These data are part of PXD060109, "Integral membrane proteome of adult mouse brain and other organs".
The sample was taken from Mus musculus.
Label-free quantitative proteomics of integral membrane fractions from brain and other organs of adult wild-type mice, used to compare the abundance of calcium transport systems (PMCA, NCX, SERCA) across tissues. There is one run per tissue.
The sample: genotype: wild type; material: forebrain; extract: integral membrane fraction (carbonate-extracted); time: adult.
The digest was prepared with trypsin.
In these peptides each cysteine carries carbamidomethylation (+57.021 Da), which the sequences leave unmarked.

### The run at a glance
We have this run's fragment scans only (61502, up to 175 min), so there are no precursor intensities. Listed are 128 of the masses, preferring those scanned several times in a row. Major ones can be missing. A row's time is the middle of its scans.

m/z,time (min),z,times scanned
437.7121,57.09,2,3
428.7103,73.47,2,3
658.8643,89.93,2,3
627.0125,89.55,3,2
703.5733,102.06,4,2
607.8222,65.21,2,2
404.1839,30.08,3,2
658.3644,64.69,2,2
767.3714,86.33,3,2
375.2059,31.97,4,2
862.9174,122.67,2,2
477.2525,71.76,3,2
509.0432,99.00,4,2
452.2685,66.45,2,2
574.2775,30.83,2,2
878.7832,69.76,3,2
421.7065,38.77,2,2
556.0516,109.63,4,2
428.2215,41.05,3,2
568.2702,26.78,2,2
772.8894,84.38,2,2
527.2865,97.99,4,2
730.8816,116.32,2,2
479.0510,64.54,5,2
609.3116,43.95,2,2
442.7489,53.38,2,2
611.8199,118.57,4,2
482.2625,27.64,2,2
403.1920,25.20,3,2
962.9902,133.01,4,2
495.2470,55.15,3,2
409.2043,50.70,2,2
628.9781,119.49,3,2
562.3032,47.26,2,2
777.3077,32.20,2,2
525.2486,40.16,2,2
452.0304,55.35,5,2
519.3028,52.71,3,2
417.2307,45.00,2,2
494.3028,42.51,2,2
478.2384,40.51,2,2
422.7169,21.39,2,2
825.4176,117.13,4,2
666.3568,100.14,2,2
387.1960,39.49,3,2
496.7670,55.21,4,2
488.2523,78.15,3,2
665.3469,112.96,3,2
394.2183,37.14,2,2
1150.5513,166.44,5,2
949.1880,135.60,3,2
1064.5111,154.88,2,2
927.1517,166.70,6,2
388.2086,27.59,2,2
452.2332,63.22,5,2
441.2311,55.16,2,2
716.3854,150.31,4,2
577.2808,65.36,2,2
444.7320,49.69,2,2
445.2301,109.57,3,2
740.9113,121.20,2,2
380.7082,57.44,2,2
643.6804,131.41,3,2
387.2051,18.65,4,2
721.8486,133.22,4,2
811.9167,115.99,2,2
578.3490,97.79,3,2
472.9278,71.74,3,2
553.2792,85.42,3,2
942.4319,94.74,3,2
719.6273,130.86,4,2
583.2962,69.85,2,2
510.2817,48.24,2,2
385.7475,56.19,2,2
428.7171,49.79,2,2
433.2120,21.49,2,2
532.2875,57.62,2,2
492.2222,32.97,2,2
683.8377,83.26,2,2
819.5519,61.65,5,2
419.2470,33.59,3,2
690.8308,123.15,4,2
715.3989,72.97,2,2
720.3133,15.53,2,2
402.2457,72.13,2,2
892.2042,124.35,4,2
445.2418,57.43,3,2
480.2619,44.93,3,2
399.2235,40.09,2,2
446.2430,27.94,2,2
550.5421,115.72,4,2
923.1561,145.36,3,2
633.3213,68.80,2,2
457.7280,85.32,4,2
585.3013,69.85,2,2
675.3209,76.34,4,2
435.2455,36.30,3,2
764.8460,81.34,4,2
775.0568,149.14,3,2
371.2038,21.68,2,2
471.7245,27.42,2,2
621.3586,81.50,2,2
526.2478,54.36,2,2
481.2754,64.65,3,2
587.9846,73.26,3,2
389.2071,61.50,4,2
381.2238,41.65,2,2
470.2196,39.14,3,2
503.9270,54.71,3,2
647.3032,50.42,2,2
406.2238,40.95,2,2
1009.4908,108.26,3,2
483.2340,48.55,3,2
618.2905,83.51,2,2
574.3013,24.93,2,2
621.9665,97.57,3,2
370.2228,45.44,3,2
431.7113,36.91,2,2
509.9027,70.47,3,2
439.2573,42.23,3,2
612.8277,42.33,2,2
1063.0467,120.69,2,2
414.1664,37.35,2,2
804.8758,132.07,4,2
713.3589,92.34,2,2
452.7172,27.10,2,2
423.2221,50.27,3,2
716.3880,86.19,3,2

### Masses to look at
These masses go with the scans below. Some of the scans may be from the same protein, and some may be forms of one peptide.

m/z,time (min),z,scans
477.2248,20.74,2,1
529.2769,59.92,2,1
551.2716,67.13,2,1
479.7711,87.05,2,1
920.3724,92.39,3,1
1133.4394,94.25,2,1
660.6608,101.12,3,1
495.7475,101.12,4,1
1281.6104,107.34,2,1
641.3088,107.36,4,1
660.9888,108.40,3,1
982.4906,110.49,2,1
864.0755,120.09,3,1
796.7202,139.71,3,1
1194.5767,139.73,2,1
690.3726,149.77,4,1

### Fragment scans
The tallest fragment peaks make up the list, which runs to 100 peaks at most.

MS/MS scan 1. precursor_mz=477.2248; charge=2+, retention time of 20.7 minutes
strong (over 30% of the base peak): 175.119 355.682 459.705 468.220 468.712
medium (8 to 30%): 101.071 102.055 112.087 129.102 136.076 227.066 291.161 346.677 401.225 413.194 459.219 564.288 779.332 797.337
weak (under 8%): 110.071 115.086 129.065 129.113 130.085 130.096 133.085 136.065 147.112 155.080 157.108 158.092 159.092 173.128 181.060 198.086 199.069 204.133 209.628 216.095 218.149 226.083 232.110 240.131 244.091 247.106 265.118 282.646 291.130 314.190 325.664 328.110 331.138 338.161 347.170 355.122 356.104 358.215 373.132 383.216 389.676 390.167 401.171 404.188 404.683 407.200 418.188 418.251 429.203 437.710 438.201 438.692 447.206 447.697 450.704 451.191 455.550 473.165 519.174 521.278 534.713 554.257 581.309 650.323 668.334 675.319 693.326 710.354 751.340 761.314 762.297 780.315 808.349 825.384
Match: QDEYSRR - 0.95
Annotation: 468.712 -> prec-NH3++, 468.220 -> prec-H2O++, 355.682 -> y5++, 175.119 -> y1, 401.225 -> y3-NH3, 136.076 -> immonium Y, 291.161 -> y4++, 564.288 -> y4-NH3, 346.677 -> y5-H2O++, 112.087 -> immonium R-NH3, 102.055 -> immonium E, 227.066 -> b2-NH3, 101.071 -> a1, 413.194 -> y6++, 779.332 -> b6, 226.083 -> b2-H2O, 693.326 -> y5-NH3, 808.349 -> y6-NH3, 314.190 -> y2-NH3, 373.132 -> b3, 244.091 -> b2, 581.309 -> y4, 356.104 -> b3-NH3, 710.354 -> y5, 418.251 -> y3, 347.170 -> y5-NH3++, 761.314 -> b6-H2O, 390.167 -> b6++, 355.122 -> b3-H2O, 407.200 -> int. YSR, 825.384 -> y6, 282.646 -> y4-NH3++, 157.108 -> y1-H2O, 129.113 -> immonium R, 158.092 -> y1-NH3, 404.683 -> y6-NH3++, 216.095 -> a2, 519.174 -> b4-NH3, 404.188 -> y6-H2O++, 762.297 -> b6-NH3

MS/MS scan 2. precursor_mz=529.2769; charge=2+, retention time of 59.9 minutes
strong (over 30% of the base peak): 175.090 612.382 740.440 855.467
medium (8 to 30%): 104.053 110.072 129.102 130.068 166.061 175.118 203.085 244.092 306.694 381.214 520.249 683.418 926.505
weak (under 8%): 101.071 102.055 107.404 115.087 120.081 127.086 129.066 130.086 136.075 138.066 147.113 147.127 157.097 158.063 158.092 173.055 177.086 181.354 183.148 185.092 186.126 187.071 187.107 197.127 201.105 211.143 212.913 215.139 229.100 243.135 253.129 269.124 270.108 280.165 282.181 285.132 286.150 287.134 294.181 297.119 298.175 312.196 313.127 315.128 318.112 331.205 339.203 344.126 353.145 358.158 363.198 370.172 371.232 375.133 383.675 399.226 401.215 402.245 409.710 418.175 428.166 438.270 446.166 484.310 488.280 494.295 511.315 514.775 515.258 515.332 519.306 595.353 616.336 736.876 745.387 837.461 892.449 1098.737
Match: MADGAPLAGVR - 0.99
Annotation: 612.382 -> y6, 855.467 -> y9, 740.440 -> y8, 175.090 -> a2, 104.053 -> immonium M, 926.505 -> y10, 244.092 -> int. ADG, 203.085 -> b2, 175.118 -> y1, 306.694 -> y6++, 129.102 -> int. GV-CO, 683.418 -> y7, 315.128 -> int. ADGA, 318.112 -> b3, 375.133 -> b4, 183.148 -> int. PL-CO, 331.205 -> y3, 211.143 -> int. PL, 402.245 -> y4, 173.055 -> int. DG, 595.353 -> y6-NH3, 101.071 -> int. GA-CO, 515.332 -> y5, 446.166 -> b5, 129.066 -> int. GA, 157.097 -> int. GV, 418.175 -> a5, 282.181 -> int. APL, 837.461 -> y9-H2O, 339.203 -> int. GAPL, 158.092 -> y1-NH3, 187.071 -> int. AD, 438.270 -> int. PLAGV

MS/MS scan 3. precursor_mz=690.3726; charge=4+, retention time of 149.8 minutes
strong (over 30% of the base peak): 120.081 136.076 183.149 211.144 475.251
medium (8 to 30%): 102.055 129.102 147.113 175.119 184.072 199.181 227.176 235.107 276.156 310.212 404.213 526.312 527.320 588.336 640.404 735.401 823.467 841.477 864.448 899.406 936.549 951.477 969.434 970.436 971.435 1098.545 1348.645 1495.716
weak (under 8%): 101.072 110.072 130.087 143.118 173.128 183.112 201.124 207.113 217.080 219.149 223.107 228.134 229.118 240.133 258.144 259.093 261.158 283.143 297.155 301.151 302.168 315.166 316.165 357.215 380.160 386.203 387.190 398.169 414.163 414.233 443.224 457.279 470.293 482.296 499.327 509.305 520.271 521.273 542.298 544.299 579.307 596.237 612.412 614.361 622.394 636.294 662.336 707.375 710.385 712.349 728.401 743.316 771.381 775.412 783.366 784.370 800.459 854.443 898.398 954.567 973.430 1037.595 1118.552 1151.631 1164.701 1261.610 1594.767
Match: LLSGVGIGGSIPIVFSYFSEFLAQEK - 0.99
Annotation: 120.081 -> immonium F, 475.251 -> y4, 136.076 -> immonium Y, 211.144 -> int. IP, 183.149 -> int. IP-CO, 951.477 -> y8, 735.401 -> y6, 588.336 -> y5, 823.467 -> b10-H2O, 199.181 -> a2, 310.212 -> int. PIV, 227.176 -> b2, 129.102 -> y1-H2O, 1098.545 -> y9, 864.448 -> y7, 1348.645 -> y11, 1495.716 -> y12, 147.113 -> y1, 235.107 -> int. FS, 404.213 -> y3, 102.055 -> immonium E, 841.477 -> b10, 276.156 -> y2, 640.404 -> b7, 527.320 -> b6, 936.549 -> b11-H2O, 386.203 -> y3-H2O, 201.124 -> int. LS, 258.144 -> y2-H2O, 1261.610 -> y10, 387.190 -> y3-NH3, 228.134 -> int. GIG, 622.394 -> b7-H2O, 457.279 -> int. PIVF, 1594.767 -> y13, 707.375 -> int. PIVFSY, 470.293 -> b5, 357.215 -> int. LSGV, 207.113 -> int. FS-CO, 509.305 -> b6-H2O, 954.567 -> b11, 380.160 -> int. FSY-H2O, 217.080 -> int. SE, 854.443 -> y14++, 612.412 -> a7, 301.151 -> int. SGVG, 130.087 -> y1-NH3, 398.169 -> int. FSY, 499.327 -> a6, 101.072 -> immonium Q, 315.166 -> int. IGGS, 173.128 -> int. LS-CO, 1164.701 -> b13, 183.112 -> int. LS-H2O, 261.158 -> int. FL

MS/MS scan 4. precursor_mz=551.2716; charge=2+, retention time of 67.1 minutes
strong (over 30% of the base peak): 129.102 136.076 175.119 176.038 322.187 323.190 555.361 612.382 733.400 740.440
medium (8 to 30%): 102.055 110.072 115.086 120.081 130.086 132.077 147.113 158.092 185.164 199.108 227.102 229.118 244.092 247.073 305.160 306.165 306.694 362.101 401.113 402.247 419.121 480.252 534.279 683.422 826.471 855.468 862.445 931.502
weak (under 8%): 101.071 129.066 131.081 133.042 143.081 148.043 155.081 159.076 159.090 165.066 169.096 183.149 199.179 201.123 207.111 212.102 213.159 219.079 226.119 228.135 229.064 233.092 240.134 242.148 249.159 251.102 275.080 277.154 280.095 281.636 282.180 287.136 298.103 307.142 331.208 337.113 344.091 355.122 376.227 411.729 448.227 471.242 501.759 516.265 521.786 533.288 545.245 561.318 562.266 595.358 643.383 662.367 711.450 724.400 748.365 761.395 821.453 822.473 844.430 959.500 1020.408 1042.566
Relative to scan 2, this peptide measures about 43.99 Da heavier. Shared peaks include that scan's y1, y3, y4, y6, y6++, y7, y8 and y9. Shifted by that mass: that scan's b2 to 247.073, b3 to 362.101, b4 to 419.121.
Match: (+27.99)-M(+15.99)ADGAPLAGVR - 0.85 or other - 0.15
Annotation: 612.382 -> y6, 176.038 -> b1, 175.119 -> y1, 740.440 -> y8, 855.468 -> y9, 419.121 -> b4, 401.113 -> b4-H2O, 247.073 -> b2, 158.092 -> y1-NH3, 402.247 -> y4, 362.101 -> b3, 306.694 -> y6++, 683.422 -> y7, 244.092 -> int. ADG, 219.079 -> a2, 331.208 -> y3, 148.043 -> a1, 282.180 -> int. APL, 229.064 -> b2-H2O, 298.103 -> b3-CH4SO, 355.122 -> b4-CH4SO, 228.135 -> int. AGV, 595.358 -> y6-NH3, 242.148 -> int. LAG, 344.091 -> b3-H2O, 226.119 -> int. GAP

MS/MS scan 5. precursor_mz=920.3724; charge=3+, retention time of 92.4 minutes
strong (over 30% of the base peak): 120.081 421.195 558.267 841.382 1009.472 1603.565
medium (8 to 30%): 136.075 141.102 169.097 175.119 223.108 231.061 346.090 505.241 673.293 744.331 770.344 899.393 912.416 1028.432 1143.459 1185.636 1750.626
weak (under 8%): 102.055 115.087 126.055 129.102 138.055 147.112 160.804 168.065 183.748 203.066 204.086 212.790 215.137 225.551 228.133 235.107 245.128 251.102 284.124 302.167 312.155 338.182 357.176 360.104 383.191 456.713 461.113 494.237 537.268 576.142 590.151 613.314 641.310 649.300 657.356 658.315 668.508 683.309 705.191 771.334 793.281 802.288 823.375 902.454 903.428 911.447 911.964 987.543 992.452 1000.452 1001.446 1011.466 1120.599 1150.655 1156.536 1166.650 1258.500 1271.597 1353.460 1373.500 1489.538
Match: SYSRFEEEDDDDDFPAPADGYYR - 0.99
Annotation: 1009.472 -> y9, 841.382 -> y7, 120.081 -> immonium F, 421.195 -> y7++, 558.267 -> y4, 1603.565 -> b13, 169.097 -> int. PA, 175.119 -> y1, 141.102 -> int. PA-CO, 912.416 -> y8, 673.293 -> y5, 223.108 -> a2, 899.393 -> b7, 505.241 -> y9++, 1028.432 -> b8, 744.331 -> y6, 1750.626 -> b14, 770.344 -> b6, 1143.459 -> b9, 136.075 -> immonium Y, 231.061 -> int. DD, 346.090 -> int. DDD, 251.102 -> b2, 461.113 -> int. DDDD, 1156.536 -> y10, 802.288 -> b13++, 1373.500 -> b11, 284.124 -> int. PAD, 338.182 -> y2, 641.310 -> b5, 456.713 -> y8++, 793.281 -> b13-H2O++, 494.237 -> b4, 102.055 -> immonium E, 992.452 -> y9-NH3, 823.375 -> y7-H2O, 245.128 -> int. FP, 203.066 -> int. DD-CO, 360.104 -> int. EDD

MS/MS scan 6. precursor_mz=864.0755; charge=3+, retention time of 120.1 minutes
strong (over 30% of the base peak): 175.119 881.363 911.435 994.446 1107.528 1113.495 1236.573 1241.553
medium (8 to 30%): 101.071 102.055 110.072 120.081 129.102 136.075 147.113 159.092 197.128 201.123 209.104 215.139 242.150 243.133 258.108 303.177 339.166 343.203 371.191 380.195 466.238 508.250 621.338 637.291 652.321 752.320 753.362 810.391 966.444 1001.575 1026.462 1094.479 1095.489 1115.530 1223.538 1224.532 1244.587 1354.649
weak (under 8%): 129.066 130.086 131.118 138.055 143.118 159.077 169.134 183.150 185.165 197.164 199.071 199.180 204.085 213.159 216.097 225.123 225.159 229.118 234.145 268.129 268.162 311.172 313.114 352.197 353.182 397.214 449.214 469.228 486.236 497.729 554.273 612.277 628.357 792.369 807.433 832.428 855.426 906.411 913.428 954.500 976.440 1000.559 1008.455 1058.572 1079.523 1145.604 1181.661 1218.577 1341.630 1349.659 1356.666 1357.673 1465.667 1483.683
Match: (+27.99)-TIHQEDELIEIQSDTGTWYQR - 0.45 or T(+27.99)IHQEDELIEIQSDTGTWYQR - 0.20 or other - 0.35
Localization is not certain.
Annotation (top candidate): 994.446 -> b8, 881.363 -> b7, 1113.495 -> y9, 1236.573 -> b10, 1241.553 -> y10, 911.435 -> y7, 1107.528 -> b9, 175.119 -> y1, 810.391 -> y6, 1026.462 -> y8, 110.072 -> immonium H, 752.320 -> b6, 466.238 -> y3, 652.321 -> y4, 1095.489 -> y9-H2O, 101.071 -> immonium Q, 753.362 -> y5, 1224.532 -> y10-NH3, 243.133 -> b2, 637.291 -> b5, 242.150 -> int. IQ, 102.055 -> a1, 371.191 -> int. EIQ, 258.108 -> int. QE, 508.250 -> b4, 136.075 -> immonium Y, 303.177 -> y2, 215.139 -> a2, 1223.538 -> y10-H2O, 159.092 -> immonium W, 380.195 -> b3, 1354.649 -> y11, 612.277 -> y10-H2O++, 1349.659 -> b11, 353.182 -> int. EIQ-H2O, 497.729 -> b8++, 554.273 -> b9++, 1483.683 -> y12, 225.123 -> b2-H2O, 855.426 -> y14++, 976.440 -> b8-H2O, 1008.455 -> y8-H2O, 1218.577 -> b10-H2O, 792.369 -> y6-H2O, 352.197 -> a3, 216.097 -> int. QS, 449.214 -> y3-NH3, 159.077 -> int. TG, 1465.667 -> y12-H2O

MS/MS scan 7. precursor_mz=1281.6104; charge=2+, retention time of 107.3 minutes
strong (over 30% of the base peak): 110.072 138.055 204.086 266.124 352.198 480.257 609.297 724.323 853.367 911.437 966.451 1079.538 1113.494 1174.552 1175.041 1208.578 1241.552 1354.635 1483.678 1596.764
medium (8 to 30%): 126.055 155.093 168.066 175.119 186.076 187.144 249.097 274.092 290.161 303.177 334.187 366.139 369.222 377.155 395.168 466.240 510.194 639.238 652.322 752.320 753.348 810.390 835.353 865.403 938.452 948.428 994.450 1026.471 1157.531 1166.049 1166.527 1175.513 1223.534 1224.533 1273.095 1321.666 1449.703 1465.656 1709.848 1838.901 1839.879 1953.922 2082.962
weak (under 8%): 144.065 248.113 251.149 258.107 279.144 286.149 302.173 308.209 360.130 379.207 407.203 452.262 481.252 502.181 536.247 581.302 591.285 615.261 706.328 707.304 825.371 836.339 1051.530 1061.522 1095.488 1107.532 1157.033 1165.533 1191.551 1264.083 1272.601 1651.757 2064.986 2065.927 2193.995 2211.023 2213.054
Match: TIHQEDELIEIQSDTGTWYQR - 0.99
Annotation: 352.198 -> b3, 1483.678 -> y12, 110.072 -> immonium H, 911.437 -> y7, 966.451 -> b8, 1241.552 -> y10, 853.367 -> b7, 1113.494 -> y9, 1354.635 -> y11, 266.124 -> int. HQ, 1596.764 -> y13, 1079.538 -> b9, 1208.578 -> b10, 724.323 -> b6, 1174.552 -> y19++, 480.257 -> b4, 609.297 -> b5, 466.240 -> y3, 175.119 -> y1, 510.194 -> int. HQED, 334.187 -> b3-H2O, 1321.666 -> b11, 1709.848 -> y14, 810.390 -> y6, 1273.095 -> prec-NH3++, 652.322 -> y4, 303.177 -> y2, 1026.471 -> y8, 2082.962 -> y17, 1838.901 -> y15, 395.168 -> int. HQE, 1953.922 -> y16, 1224.533 -> y10-NH3, 938.452 -> a8, 1223.534 -> y10-H2O, 377.155 -> int. HQE-H2O, 835.353 -> b7-H2O, 1465.656 -> y12-H2O, 187.144 -> a2, 1061.522 -> b9-H2O, 1165.533 -> y19-H2O++, 2211.023 -> y18, 825.371 -> a7, 1272.601 -> prec-H2O++, 1095.488 -> y9-H2O, 581.302 -> a5, 707.304 -> b6-NH3, 836.339 -> b7-NH3, 591.285 -> b5-H2O, 379.207 -> int. IHQ, 2193.995 -> y18-NH3, 2065.927 -> y17-NH3, 258.107 -> int. QE, 286.149 -> y2-NH3, 452.262 -> a4, 251.149 -> int. IH, 502.181 -> int. QEDE, 1191.551 -> b10-NH3

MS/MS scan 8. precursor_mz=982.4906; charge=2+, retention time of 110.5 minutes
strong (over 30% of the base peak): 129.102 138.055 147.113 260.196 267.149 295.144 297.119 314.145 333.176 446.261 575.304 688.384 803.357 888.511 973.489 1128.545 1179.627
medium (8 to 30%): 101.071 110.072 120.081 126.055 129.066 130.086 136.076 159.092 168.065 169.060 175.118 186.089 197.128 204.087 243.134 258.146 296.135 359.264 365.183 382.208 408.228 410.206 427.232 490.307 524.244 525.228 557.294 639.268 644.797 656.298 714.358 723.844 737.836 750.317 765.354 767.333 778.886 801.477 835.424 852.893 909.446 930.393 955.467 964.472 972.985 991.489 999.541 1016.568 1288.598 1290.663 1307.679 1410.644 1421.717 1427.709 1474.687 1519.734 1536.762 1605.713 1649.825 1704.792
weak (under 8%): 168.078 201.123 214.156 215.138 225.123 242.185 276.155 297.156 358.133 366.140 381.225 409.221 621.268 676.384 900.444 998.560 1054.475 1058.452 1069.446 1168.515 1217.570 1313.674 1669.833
Match: FFLENGKHDEAWMVLK - 0.99
Annotation: 147.113 -> y1, 267.149 -> a2, 295.144 -> b2, 973.489 -> b8, 129.102 -> y1-H2O, 260.196 -> y2, 1128.545 -> y9, 803.357 -> b13++, 120.081 -> immonium F, 737.836 -> b12++, 130.086 -> y1-NH3, 835.424 -> y14++, 359.264 -> y3, 490.307 -> y4, 991.489 -> y8, 852.893 -> b14++, 1427.709 -> y12, 1704.792 -> b14, 159.092 -> immonium W, 1474.687 -> b12, 408.228 -> b3, 1605.713 -> b13, 714.358 -> y12++, 1288.598 -> b11, 955.467 -> b8-H2O, 110.072 -> immonium H, 909.446 -> b15++, 778.886 -> y13++, 644.797 -> b11++, 1313.674 -> y11, 676.384 -> y5, 242.185 -> y2-H2O, 900.444 -> b15-H2O++, 1217.570 -> b10, 1669.833 -> y14
Probable co-eluting peptide: QGQIDNQYQSLLELGEK/2 at m/z 981.99, with 276.155 -> y2, 314.145 -> b3, 333.176 -> y3, 427.232 -> b4, 446.261 -> y4, 575.304 -> y5, 656.298 -> b6, 688.384 -> y6, 1016.568 -> y9, 1179.627 -> y10, 1307.679 -> y11, 1421.717 -> y12, 1536.762 -> y13

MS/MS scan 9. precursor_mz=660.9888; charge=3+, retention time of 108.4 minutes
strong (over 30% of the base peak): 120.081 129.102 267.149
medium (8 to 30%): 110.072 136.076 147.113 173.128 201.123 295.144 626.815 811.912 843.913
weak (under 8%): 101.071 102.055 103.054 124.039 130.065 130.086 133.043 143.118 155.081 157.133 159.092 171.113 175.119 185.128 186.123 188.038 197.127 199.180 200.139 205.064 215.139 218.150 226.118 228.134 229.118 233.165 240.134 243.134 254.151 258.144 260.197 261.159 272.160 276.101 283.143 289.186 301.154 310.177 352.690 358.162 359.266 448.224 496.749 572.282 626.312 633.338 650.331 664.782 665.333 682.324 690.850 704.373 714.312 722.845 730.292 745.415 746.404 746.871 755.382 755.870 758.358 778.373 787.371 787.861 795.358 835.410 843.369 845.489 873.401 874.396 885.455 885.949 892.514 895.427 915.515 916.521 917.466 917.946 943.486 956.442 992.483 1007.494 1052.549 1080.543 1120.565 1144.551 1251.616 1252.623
Relative to scan 8, the neutral mass is about 16.98 Da heavier. Recurring here: scan 8's b2, y1, y2 and y3. Moved by the same mass, divided by the ion's charge: scan 8's y12++ to 722.845, y13++ to 787.371, y14++ to 843.913.
Match: FFLEN(+0.98)GKHDEAWM(+15.99)VLK - 0.80 or FFLEN(+0.98)GKHDEAW(+15.99)MVLK - 0.20
Localization is not certain.
Annotation (top candidate): 120.081 -> immonium F, 267.149 -> a2, 129.102 -> y1-H2O, 295.144 -> b2, 147.113 -> y1, 843.913 -> y14++, 811.912 -> y14-CH4SO++, 110.072 -> immonium H, 130.086 -> y1-NH3, 159.092 -> immonium W, 260.197 -> y2, 787.371 -> y13++, 233.165 -> int. FL-CO, 215.139 -> int. LE-CO, 778.373 -> y13-H2O++, 722.845 -> y12++, 186.123 -> int. GK, 1007.494 -> y8, 102.055 -> immonium E, 1080.543 -> y9-CH4SO, 1144.551 -> y9, 690.850 -> y12-CH4SO++, 665.333 -> y11++, 243.134 -> int. LE, 261.159 -> int. FL, 633.338 -> y11-CH4SO++, 301.154 -> int. N(+0.98)GK, 943.486 -> y8-CH4SO, 359.266 -> y3, 358.162 -> int. LEN(+0.98)

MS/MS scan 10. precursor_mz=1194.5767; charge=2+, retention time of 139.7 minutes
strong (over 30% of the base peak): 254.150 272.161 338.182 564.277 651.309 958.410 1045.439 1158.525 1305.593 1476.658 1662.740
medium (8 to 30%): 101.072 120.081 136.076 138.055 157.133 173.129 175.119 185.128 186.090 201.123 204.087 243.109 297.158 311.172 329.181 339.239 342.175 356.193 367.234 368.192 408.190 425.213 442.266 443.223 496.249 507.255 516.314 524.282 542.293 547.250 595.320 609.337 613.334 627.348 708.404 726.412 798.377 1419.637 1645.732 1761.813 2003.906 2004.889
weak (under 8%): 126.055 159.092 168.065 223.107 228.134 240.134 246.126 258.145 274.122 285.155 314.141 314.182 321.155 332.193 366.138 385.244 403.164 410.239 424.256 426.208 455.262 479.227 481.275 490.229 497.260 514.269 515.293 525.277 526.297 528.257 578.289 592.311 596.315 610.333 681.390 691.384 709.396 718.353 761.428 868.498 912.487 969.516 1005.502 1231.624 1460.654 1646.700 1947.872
Match: ALSLGGQVWGNFLSCFSPEYR - 0.99
Annotation: 1662.740 -> y13, 564.277 -> y4, 1476.658 -> y12, 1045.439 -> y8, 651.309 -> y5, 338.182 -> y2, 1158.525 -> y9, 958.410 -> y7, 272.161 -> b3, 254.150 -> b3-H2O, 1305.593 -> y10, 175.119 -> y1, 798.377 -> y6, 185.128 -> b2, 243.109 -> int. GGQ, 1761.813 -> y14, 1419.637 -> y11, 726.412 -> b8, 708.404 -> b8-H2O, 627.348 -> b7, 367.234 -> b4-H2O, 157.133 -> a2, 356.193 -> int. LGGQ, 342.175 -> int. GGQV, 201.123 -> int. LS, 609.337 -> b7-H2O, 547.250 -> y4-NH3, 136.076 -> immonium Y, 120.081 -> immonium F, 173.129 -> int. LS-CO, 101.072 -> immonium Q, 2003.906 -> y17, 442.266 -> b5, 258.145 -> int. SLG, 159.092 -> immonium W, 285.155 -> int. GQV, 385.244 -> b4, 481.275 -> b6-H2O, 228.134 -> int. QV, 912.487 -> b9, 240.134 -> int. SLG-H2O, 424.256 -> b5-H2O, 969.516 -> b10, 321.155 -> y2-NH3

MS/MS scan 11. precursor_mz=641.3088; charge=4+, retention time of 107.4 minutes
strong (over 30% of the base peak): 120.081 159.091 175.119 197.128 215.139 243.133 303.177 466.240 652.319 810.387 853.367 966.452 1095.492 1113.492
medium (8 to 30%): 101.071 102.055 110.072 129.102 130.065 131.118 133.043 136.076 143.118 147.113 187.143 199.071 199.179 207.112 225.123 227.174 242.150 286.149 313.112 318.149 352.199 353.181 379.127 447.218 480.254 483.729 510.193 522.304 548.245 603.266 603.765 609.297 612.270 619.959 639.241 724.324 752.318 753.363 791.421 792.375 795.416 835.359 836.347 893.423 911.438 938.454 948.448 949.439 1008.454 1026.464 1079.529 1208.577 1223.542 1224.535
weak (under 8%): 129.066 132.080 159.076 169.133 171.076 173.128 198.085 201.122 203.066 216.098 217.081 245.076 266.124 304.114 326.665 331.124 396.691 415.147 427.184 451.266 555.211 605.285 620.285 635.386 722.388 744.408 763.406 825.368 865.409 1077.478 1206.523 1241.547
Same neutral mass as scan 7, at another charge and at about the same time. The peaks in common include that scan's y2, y3, y4, y6, y7, y8, y9 and y10.
Match: TIHQEDELIEIQSDTGTWYQR - 0.99
Annotation: 966.452 -> b8, 853.367 -> b7, 466.240 -> y3, 652.319 -> y4, 175.119 -> y1, 159.091 -> immonium W, 215.139 -> b2, 810.387 -> y6, 243.133 -> int. EL, 1095.492 -> y9-H2O, 1113.492 -> y9, 197.128 -> b2-H2O, 303.177 -> y2, 101.071 -> immonium Q, 110.072 -> immonium H, 724.324 -> b6, 1208.577 -> b10, 136.076 -> immonium Y, 911.438 -> y7, 753.363 -> y5, 792.375 -> y6-H2O, 1079.529 -> b9, 948.448 -> b8-H2O, 242.150 -> int. IQ, 352.199 -> b3, 102.055 -> immonium E, 893.423 -> y7-H2O, 225.123 -> int. EL-H2O, 612.270 -> y10-H2O++, 483.729 -> b8++, 318.149 -> y4-NH3++, 609.297 -> b5, 1026.464 -> y8, 1008.454 -> y8-H2O, 510.193 -> int. HQED, 835.359 -> b7-H2O, 187.143 -> a2, 447.218 -> y7-H2O++, 1224.535 -> y10-NH3, 199.179 -> int. LI-CO, 938.454 -> a8, 286.149 -> y2-NH3, 480.254 -> b4, 1223.542 -> y10-H2O, 313.112 -> int. QSD-H2O, 227.174 -> int. LI, 548.245 -> y9-H2O++, 199.071 -> int. DT-H2O, 836.347 -> b7-NH3, 159.076 -> int. TG, 396.691 -> y6-H2O++, 216.098 -> int. QS, 217.081 -> int. DT, 266.124 -> int. HQ, 331.124 -> int. QSD, 1241.547 -> y10, 326.665 -> y4++, 427.184 -> b7++, 203.066 -> int. SD, 245.076 -> int. ED, 304.114 -> int. SDT, 825.368 -> a7, 198.085 -> int. QS-H2O

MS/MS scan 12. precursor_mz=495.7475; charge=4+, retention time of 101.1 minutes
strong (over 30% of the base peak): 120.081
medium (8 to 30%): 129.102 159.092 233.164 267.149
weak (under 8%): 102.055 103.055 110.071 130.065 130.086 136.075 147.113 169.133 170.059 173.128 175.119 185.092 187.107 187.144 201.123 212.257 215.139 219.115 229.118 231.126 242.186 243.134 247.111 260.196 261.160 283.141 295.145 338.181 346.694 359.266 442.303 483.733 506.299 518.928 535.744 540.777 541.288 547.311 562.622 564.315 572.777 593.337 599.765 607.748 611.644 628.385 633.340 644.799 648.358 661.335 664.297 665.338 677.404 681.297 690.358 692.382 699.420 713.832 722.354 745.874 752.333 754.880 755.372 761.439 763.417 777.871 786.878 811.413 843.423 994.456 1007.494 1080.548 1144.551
Against scan 8, this peptide measures about 15.99 Da heavier. Recurring here: that scan's b2, b11++, y1, y2 and y3. Moved by the same mass, divided by the ion's charge: that scan's y4 to 506.299, y5 to 692.382, y8 to 1007.494, y9 to 1144.551, y12++ to 722.354.
Match: FFLENGKHDEAWM(+15.99)VLK - 0.99
Annotation: 120.081 -> immonium F, 267.149 -> a2, 233.164 -> int. FL-CO, 129.102 -> y1-H2O, 159.092 -> immonium W, 147.113 -> y1, 215.139 -> int. LE-CO, 260.196 -> y2, 786.878 -> y13++, 295.145 -> b2, 130.086 -> y1-NH3, 754.880 -> y13-CH4SO++, 777.871 -> y13-H2O++, 692.382 -> y5, 722.354 -> y12++, 506.299 -> y4, 261.160 -> int. FL, 442.303 -> y4-CH4SO, 690.358 -> y12-CH4SO++, 110.071 -> immonium H, 359.266 -> y3, 1144.551 -> y9, 243.134 -> int. LE, 102.055 -> immonium E, 713.832 -> y12-NH3++, 628.385 -> y5-CH4SO, 843.423 -> y14++, 1080.548 -> y9-CH4SO, 763.417 -> y6, 699.420 -> y6-CH4SO, 611.644 -> y15+++, 540.777 -> y9-CH4SO++, 572.777 -> y9++, 644.799 -> b11++, 665.338 -> y11++, 562.622 -> y14+++, 247.111 -> int. M(+15.99)V, 219.115 -> int. M(+15.99)V-CO, 346.694 -> y5++, 242.186 -> y2-H2O, 1007.494 -> y8, 633.340 -> y11-CH4SO++, 338.181 -> y5-NH3++

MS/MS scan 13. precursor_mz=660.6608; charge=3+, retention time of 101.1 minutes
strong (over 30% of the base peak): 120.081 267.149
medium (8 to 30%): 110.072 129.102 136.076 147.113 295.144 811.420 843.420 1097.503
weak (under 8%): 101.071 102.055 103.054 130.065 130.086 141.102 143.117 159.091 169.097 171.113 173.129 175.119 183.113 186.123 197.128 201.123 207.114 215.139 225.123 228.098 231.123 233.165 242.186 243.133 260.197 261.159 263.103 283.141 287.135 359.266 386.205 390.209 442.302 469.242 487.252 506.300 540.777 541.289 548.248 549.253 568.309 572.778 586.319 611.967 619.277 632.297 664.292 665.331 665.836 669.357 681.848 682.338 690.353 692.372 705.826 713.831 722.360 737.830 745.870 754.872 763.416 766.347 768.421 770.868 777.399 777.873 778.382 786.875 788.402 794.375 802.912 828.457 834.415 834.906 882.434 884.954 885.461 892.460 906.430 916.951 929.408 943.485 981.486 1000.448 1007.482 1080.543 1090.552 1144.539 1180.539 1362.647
Same neutral mass as scan 12, at another charge and at about the same time. Recurring here: scan 12's y6, y8, y9, y9++, y11++, y12++, y13++ and y14++.
Match: FFLENGKHDEAWM(+15.99)VLK - 0.99
Annotation: 120.081 -> immonium F, 267.149 -> a2, 295.144 -> b2, 129.102 -> y1-H2O, 843.420 -> y14++, 811.420 -> y14-CH4SO++, 147.113 -> y1, 110.072 -> immonium H, 260.197 -> y2, 1080.543 -> y9-CH4SO, 786.875 -> y13++, 1144.539 -> y9, 130.086 -> y1-NH3, 215.139 -> int. LE-CO, 722.360 -> y12++, 916.951 -> y15++, 233.165 -> int. FL-CO, 159.091 -> immonium W, 777.873 -> y13-H2O++, 1007.482 -> y8, 243.133 -> int. LE, 885.461 -> y15-CH4SO++ iso1, 690.353 -> y12-CH4SO++, 261.159 -> int. FL, 713.831 -> y12-NH3++, 884.954 -> y15-CH4SO++, 487.252 -> b8++, 572.778 -> y9++, 834.906 -> y14-NH3++, 359.266 -> y3, 943.485 -> y8-CH4SO, 892.460 -> y7, 737.830 -> b12++, 506.300 -> y4, 442.302 -> y4-CH4SO, 763.416 -> y6, 665.836 -> y11++ iso1, 186.123 -> int. GK, 102.055 -> immonium E, 665.331 -> y11++, 540.777 -> y9-CH4SO++, 242.186 -> y2-H2O, 692.372 -> y5, 834.415 -> y14-H2O++, 225.123 -> int. LE-H2O, 828.457 -> y7-CH4SO

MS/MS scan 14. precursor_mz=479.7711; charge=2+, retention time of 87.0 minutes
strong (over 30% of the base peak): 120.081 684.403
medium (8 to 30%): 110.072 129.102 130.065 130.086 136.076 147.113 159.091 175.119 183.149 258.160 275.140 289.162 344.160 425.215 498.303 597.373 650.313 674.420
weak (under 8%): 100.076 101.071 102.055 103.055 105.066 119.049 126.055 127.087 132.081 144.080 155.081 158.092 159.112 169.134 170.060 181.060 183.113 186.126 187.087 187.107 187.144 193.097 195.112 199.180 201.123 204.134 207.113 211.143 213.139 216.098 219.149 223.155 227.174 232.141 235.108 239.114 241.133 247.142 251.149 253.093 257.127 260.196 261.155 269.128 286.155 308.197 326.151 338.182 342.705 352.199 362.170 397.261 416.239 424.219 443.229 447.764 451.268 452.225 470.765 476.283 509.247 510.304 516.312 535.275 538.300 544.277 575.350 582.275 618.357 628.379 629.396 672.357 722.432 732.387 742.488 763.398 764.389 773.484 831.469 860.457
Match: (+27.99)-VFSVTHIK - 0.85 or other - 0.15
Annotation: 120.081 -> immonium F, 684.403 -> y6, 129.102 -> y1-H2O, 498.303 -> y4, 147.113 -> y1, 110.072 -> immonium H, 597.373 -> y5, 275.140 -> b2, 425.215 -> int. SVTH, 130.086 -> y1-NH3, 344.160 -> b3-H2O, 260.196 -> y2, 239.114 -> int. TH, 352.199 -> int. THI, 251.149 -> int. HI, 470.765 -> prec-H2O++, 257.127 -> b2-H2O, 159.112 -> int. SV-CO, 362.170 -> b3, 338.182 -> int. VTH, 207.113 -> int. FS-CO, 235.108 -> int. FS, 201.123 -> int. VT, 187.107 -> int. SV, 416.239 -> y7++, 443.229 -> b4-H2O, 342.705 -> y6++, 223.155 -> int. HI-CO, 831.469 -> y7, 451.268 -> int. VTHI, 544.277 -> b5-H2O, 247.142 -> a2, 183.113 -> int. VT-H2O, 100.076 -> a1

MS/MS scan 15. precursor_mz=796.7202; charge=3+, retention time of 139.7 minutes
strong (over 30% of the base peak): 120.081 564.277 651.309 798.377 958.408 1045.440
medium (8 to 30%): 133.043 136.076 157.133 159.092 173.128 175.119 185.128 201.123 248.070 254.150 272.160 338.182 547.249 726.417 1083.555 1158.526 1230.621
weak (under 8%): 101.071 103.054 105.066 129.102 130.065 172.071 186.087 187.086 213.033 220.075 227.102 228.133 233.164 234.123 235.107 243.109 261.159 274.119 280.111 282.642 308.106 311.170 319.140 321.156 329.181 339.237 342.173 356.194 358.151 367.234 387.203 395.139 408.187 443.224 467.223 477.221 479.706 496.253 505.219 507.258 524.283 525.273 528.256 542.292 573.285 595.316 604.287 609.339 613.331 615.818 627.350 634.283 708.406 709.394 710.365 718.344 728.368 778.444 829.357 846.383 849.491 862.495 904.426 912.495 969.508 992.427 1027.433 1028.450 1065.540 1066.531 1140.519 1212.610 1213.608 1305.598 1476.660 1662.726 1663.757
Same neutral mass as scan 10, in a different charge state and at about the same time. The peaks in common include that scan's y5, y6, y7, y8, y9, y10, y12 and y13.
Match: ALSLGGQVWGNFLSCFSPEYR - 0.99
Annotation: 1045.440 -> y8, 120.081 -> immonium F, 651.309 -> y5, 564.277 -> y4, 798.377 -> y6, 958.408 -> y7, 338.182 -> y2, 157.133 -> a2, 185.128 -> b2, 1158.526 -> y9, 159.092 -> immonium W, 272.160 -> b3, 175.119 -> y1, 254.150 -> b3-H2O, 726.417 -> b8, 1230.621 -> b12, 248.070 -> int. SC, 1083.555 -> b11, 547.249 -> y4-NH3, 133.043 -> immonium C(cam), 173.128 -> int. LS-CO, 136.076 -> immonium Y, 201.123 -> int. LS, 282.642 -> y4++, 358.151 -> int. WGN, 243.109 -> int. GGQ, 1476.660 -> y12, 367.234 -> b4-H2O, 319.140 -> int. GNF, 627.350 -> b7, 708.406 -> b8-H2O, 172.071 -> int. GN, 912.495 -> b9, 280.111 -> int. CF-CO, 634.283 -> y5-NH3, 233.164 -> int. FL-CO, 505.219 -> int. WGNF, 467.223 -> y3, 395.139 -> int. SCF, 1027.433 -> y8-H2O, 1305.598 -> y10, 609.339 -> b7-H2O, 1213.608 -> b12-NH3, 1066.531 -> b11-NH3, 321.156 -> y2-NH3, 969.508 -> b10, 101.071 -> immonium Q, 227.102 -> int. PE, 308.106 -> int. CF, 1662.726 -> y13, 261.159 -> int. FL, 1140.519 -> y9-H2O, 186.087 -> int. GQ, 479.706 -> y7++, 709.394 -> b8-NH3, 1212.610 -> b12-H2O, 356.194 -> int. LGGQ, 228.133 -> int. QV, 235.107 -> int. FS, 1065.540 -> b11-H2O, 220.075 -> int. SC-CO

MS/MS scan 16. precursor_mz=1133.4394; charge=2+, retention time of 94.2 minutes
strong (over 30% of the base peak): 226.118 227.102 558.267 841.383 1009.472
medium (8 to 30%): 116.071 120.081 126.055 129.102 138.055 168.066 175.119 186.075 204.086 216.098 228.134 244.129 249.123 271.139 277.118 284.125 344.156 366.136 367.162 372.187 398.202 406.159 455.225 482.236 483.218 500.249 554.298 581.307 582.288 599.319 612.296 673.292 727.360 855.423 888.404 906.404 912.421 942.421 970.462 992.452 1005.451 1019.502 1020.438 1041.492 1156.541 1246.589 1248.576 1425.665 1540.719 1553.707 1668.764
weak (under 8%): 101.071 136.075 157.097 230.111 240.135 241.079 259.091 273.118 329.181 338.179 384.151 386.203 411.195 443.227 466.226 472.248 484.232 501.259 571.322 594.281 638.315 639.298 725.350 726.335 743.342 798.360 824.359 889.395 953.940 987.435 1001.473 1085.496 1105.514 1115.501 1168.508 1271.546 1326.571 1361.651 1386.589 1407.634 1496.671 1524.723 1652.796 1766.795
Relative to scan 5, this peptide measures about 493.23 Da lighter. The peaks in common include that scan's y1, y2, y4, y5, y7, y8, y9 and y10. Shifted by that mass: scan 5's b6 to 277.118 (b2 here), b7 to 406.159 (b3 here).
Match: FEEEDDDDDFPAPADGYYR - 0.99
Annotation: 1009.472 -> y9, 841.383 -> y7, 558.267 -> y4, 277.118 -> b2, 1156.541 -> y10, 249.123 -> a2, 120.081 -> immonium F, 912.421 -> y8, 175.119 -> y1, 406.159 -> b3, 673.292 -> y5, 992.452 -> y9-NH3, 284.125 -> int. PAD, 240.135 -> int. APA, 1386.589 -> y12, 824.359 -> y7-NH3, 338.179 -> y2, 136.075 -> immonium Y
Probable co-eluting peptide: GVNTGAVGSYIYDKDPEGTVQP/2 at m/z 1134.05, with 116.071 -> y1, 157.097 -> b2, 244.129 -> y2, 271.139 -> b3, 372.187 -> b4, 500.249 -> b6, 727.360 -> y7, 1248.576 -> y11, 1361.651 -> y12, 1524.723 -> y13, 1540.719 -> b15, 1668.764 -> y15

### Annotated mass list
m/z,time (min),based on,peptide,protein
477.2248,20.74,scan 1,QDEYSRR,Sv2a
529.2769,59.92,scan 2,MADGAPLAGVR,Sv2a
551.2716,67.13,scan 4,(+27.99)-M(+15.99)ADGAPLAGVR,Sv2a
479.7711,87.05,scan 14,(+27.99)-VFSVTHIK,Sv2a
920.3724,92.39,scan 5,SYSRFEEEDDDDDFPAPADGYYR,Sv2a
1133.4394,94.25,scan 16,FEEEDDDDDFPAPADGYYR,Sv2a
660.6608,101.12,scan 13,FFLENGKHDEAWM(+15.99)VLK,Sv2a
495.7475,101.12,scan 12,FFLENGKHDEAWM(+15.99)VLK,Sv2a
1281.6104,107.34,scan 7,TIHQEDELIEIQSDTGTWYQR,Sv2a
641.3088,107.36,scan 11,TIHQEDELIEIQSDTGTWYQR,Sv2a
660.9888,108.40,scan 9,FFLEN(+0.98)GKHDEAWM(+15.99)VLK (site uncertain),Sv2a
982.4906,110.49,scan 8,FFLENGKHDEAWMVLK,Sv2a
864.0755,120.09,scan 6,(+27.99)-TIHQEDELIEIQSDTGTWYQR (only a guess),"Sv2a, if the peptide is right"
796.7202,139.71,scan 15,ALSLGGQVWGNFLSCFSPEYR,Sv2a
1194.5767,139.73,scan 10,ALSLGGQVWGNFLSCFSPEYR,Sv2a
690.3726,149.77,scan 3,LLSGVGIGGSIPIVFSYFSEFLAQEK,Sv2a

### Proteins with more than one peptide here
- Scans 1, 2, 3, 4, 5, 7, 8, 9, 10, 11, 12, 13, 14, 15 and 16: 9 peptides of Synaptic vesicle glycoprotein 2A (Sv2a, Q9JIS5). These scans cover residues 38-67, 113-123, 263-288, 360-375, 391-419 and 424-444 of its 742 residues. Scan 6 may belong here too.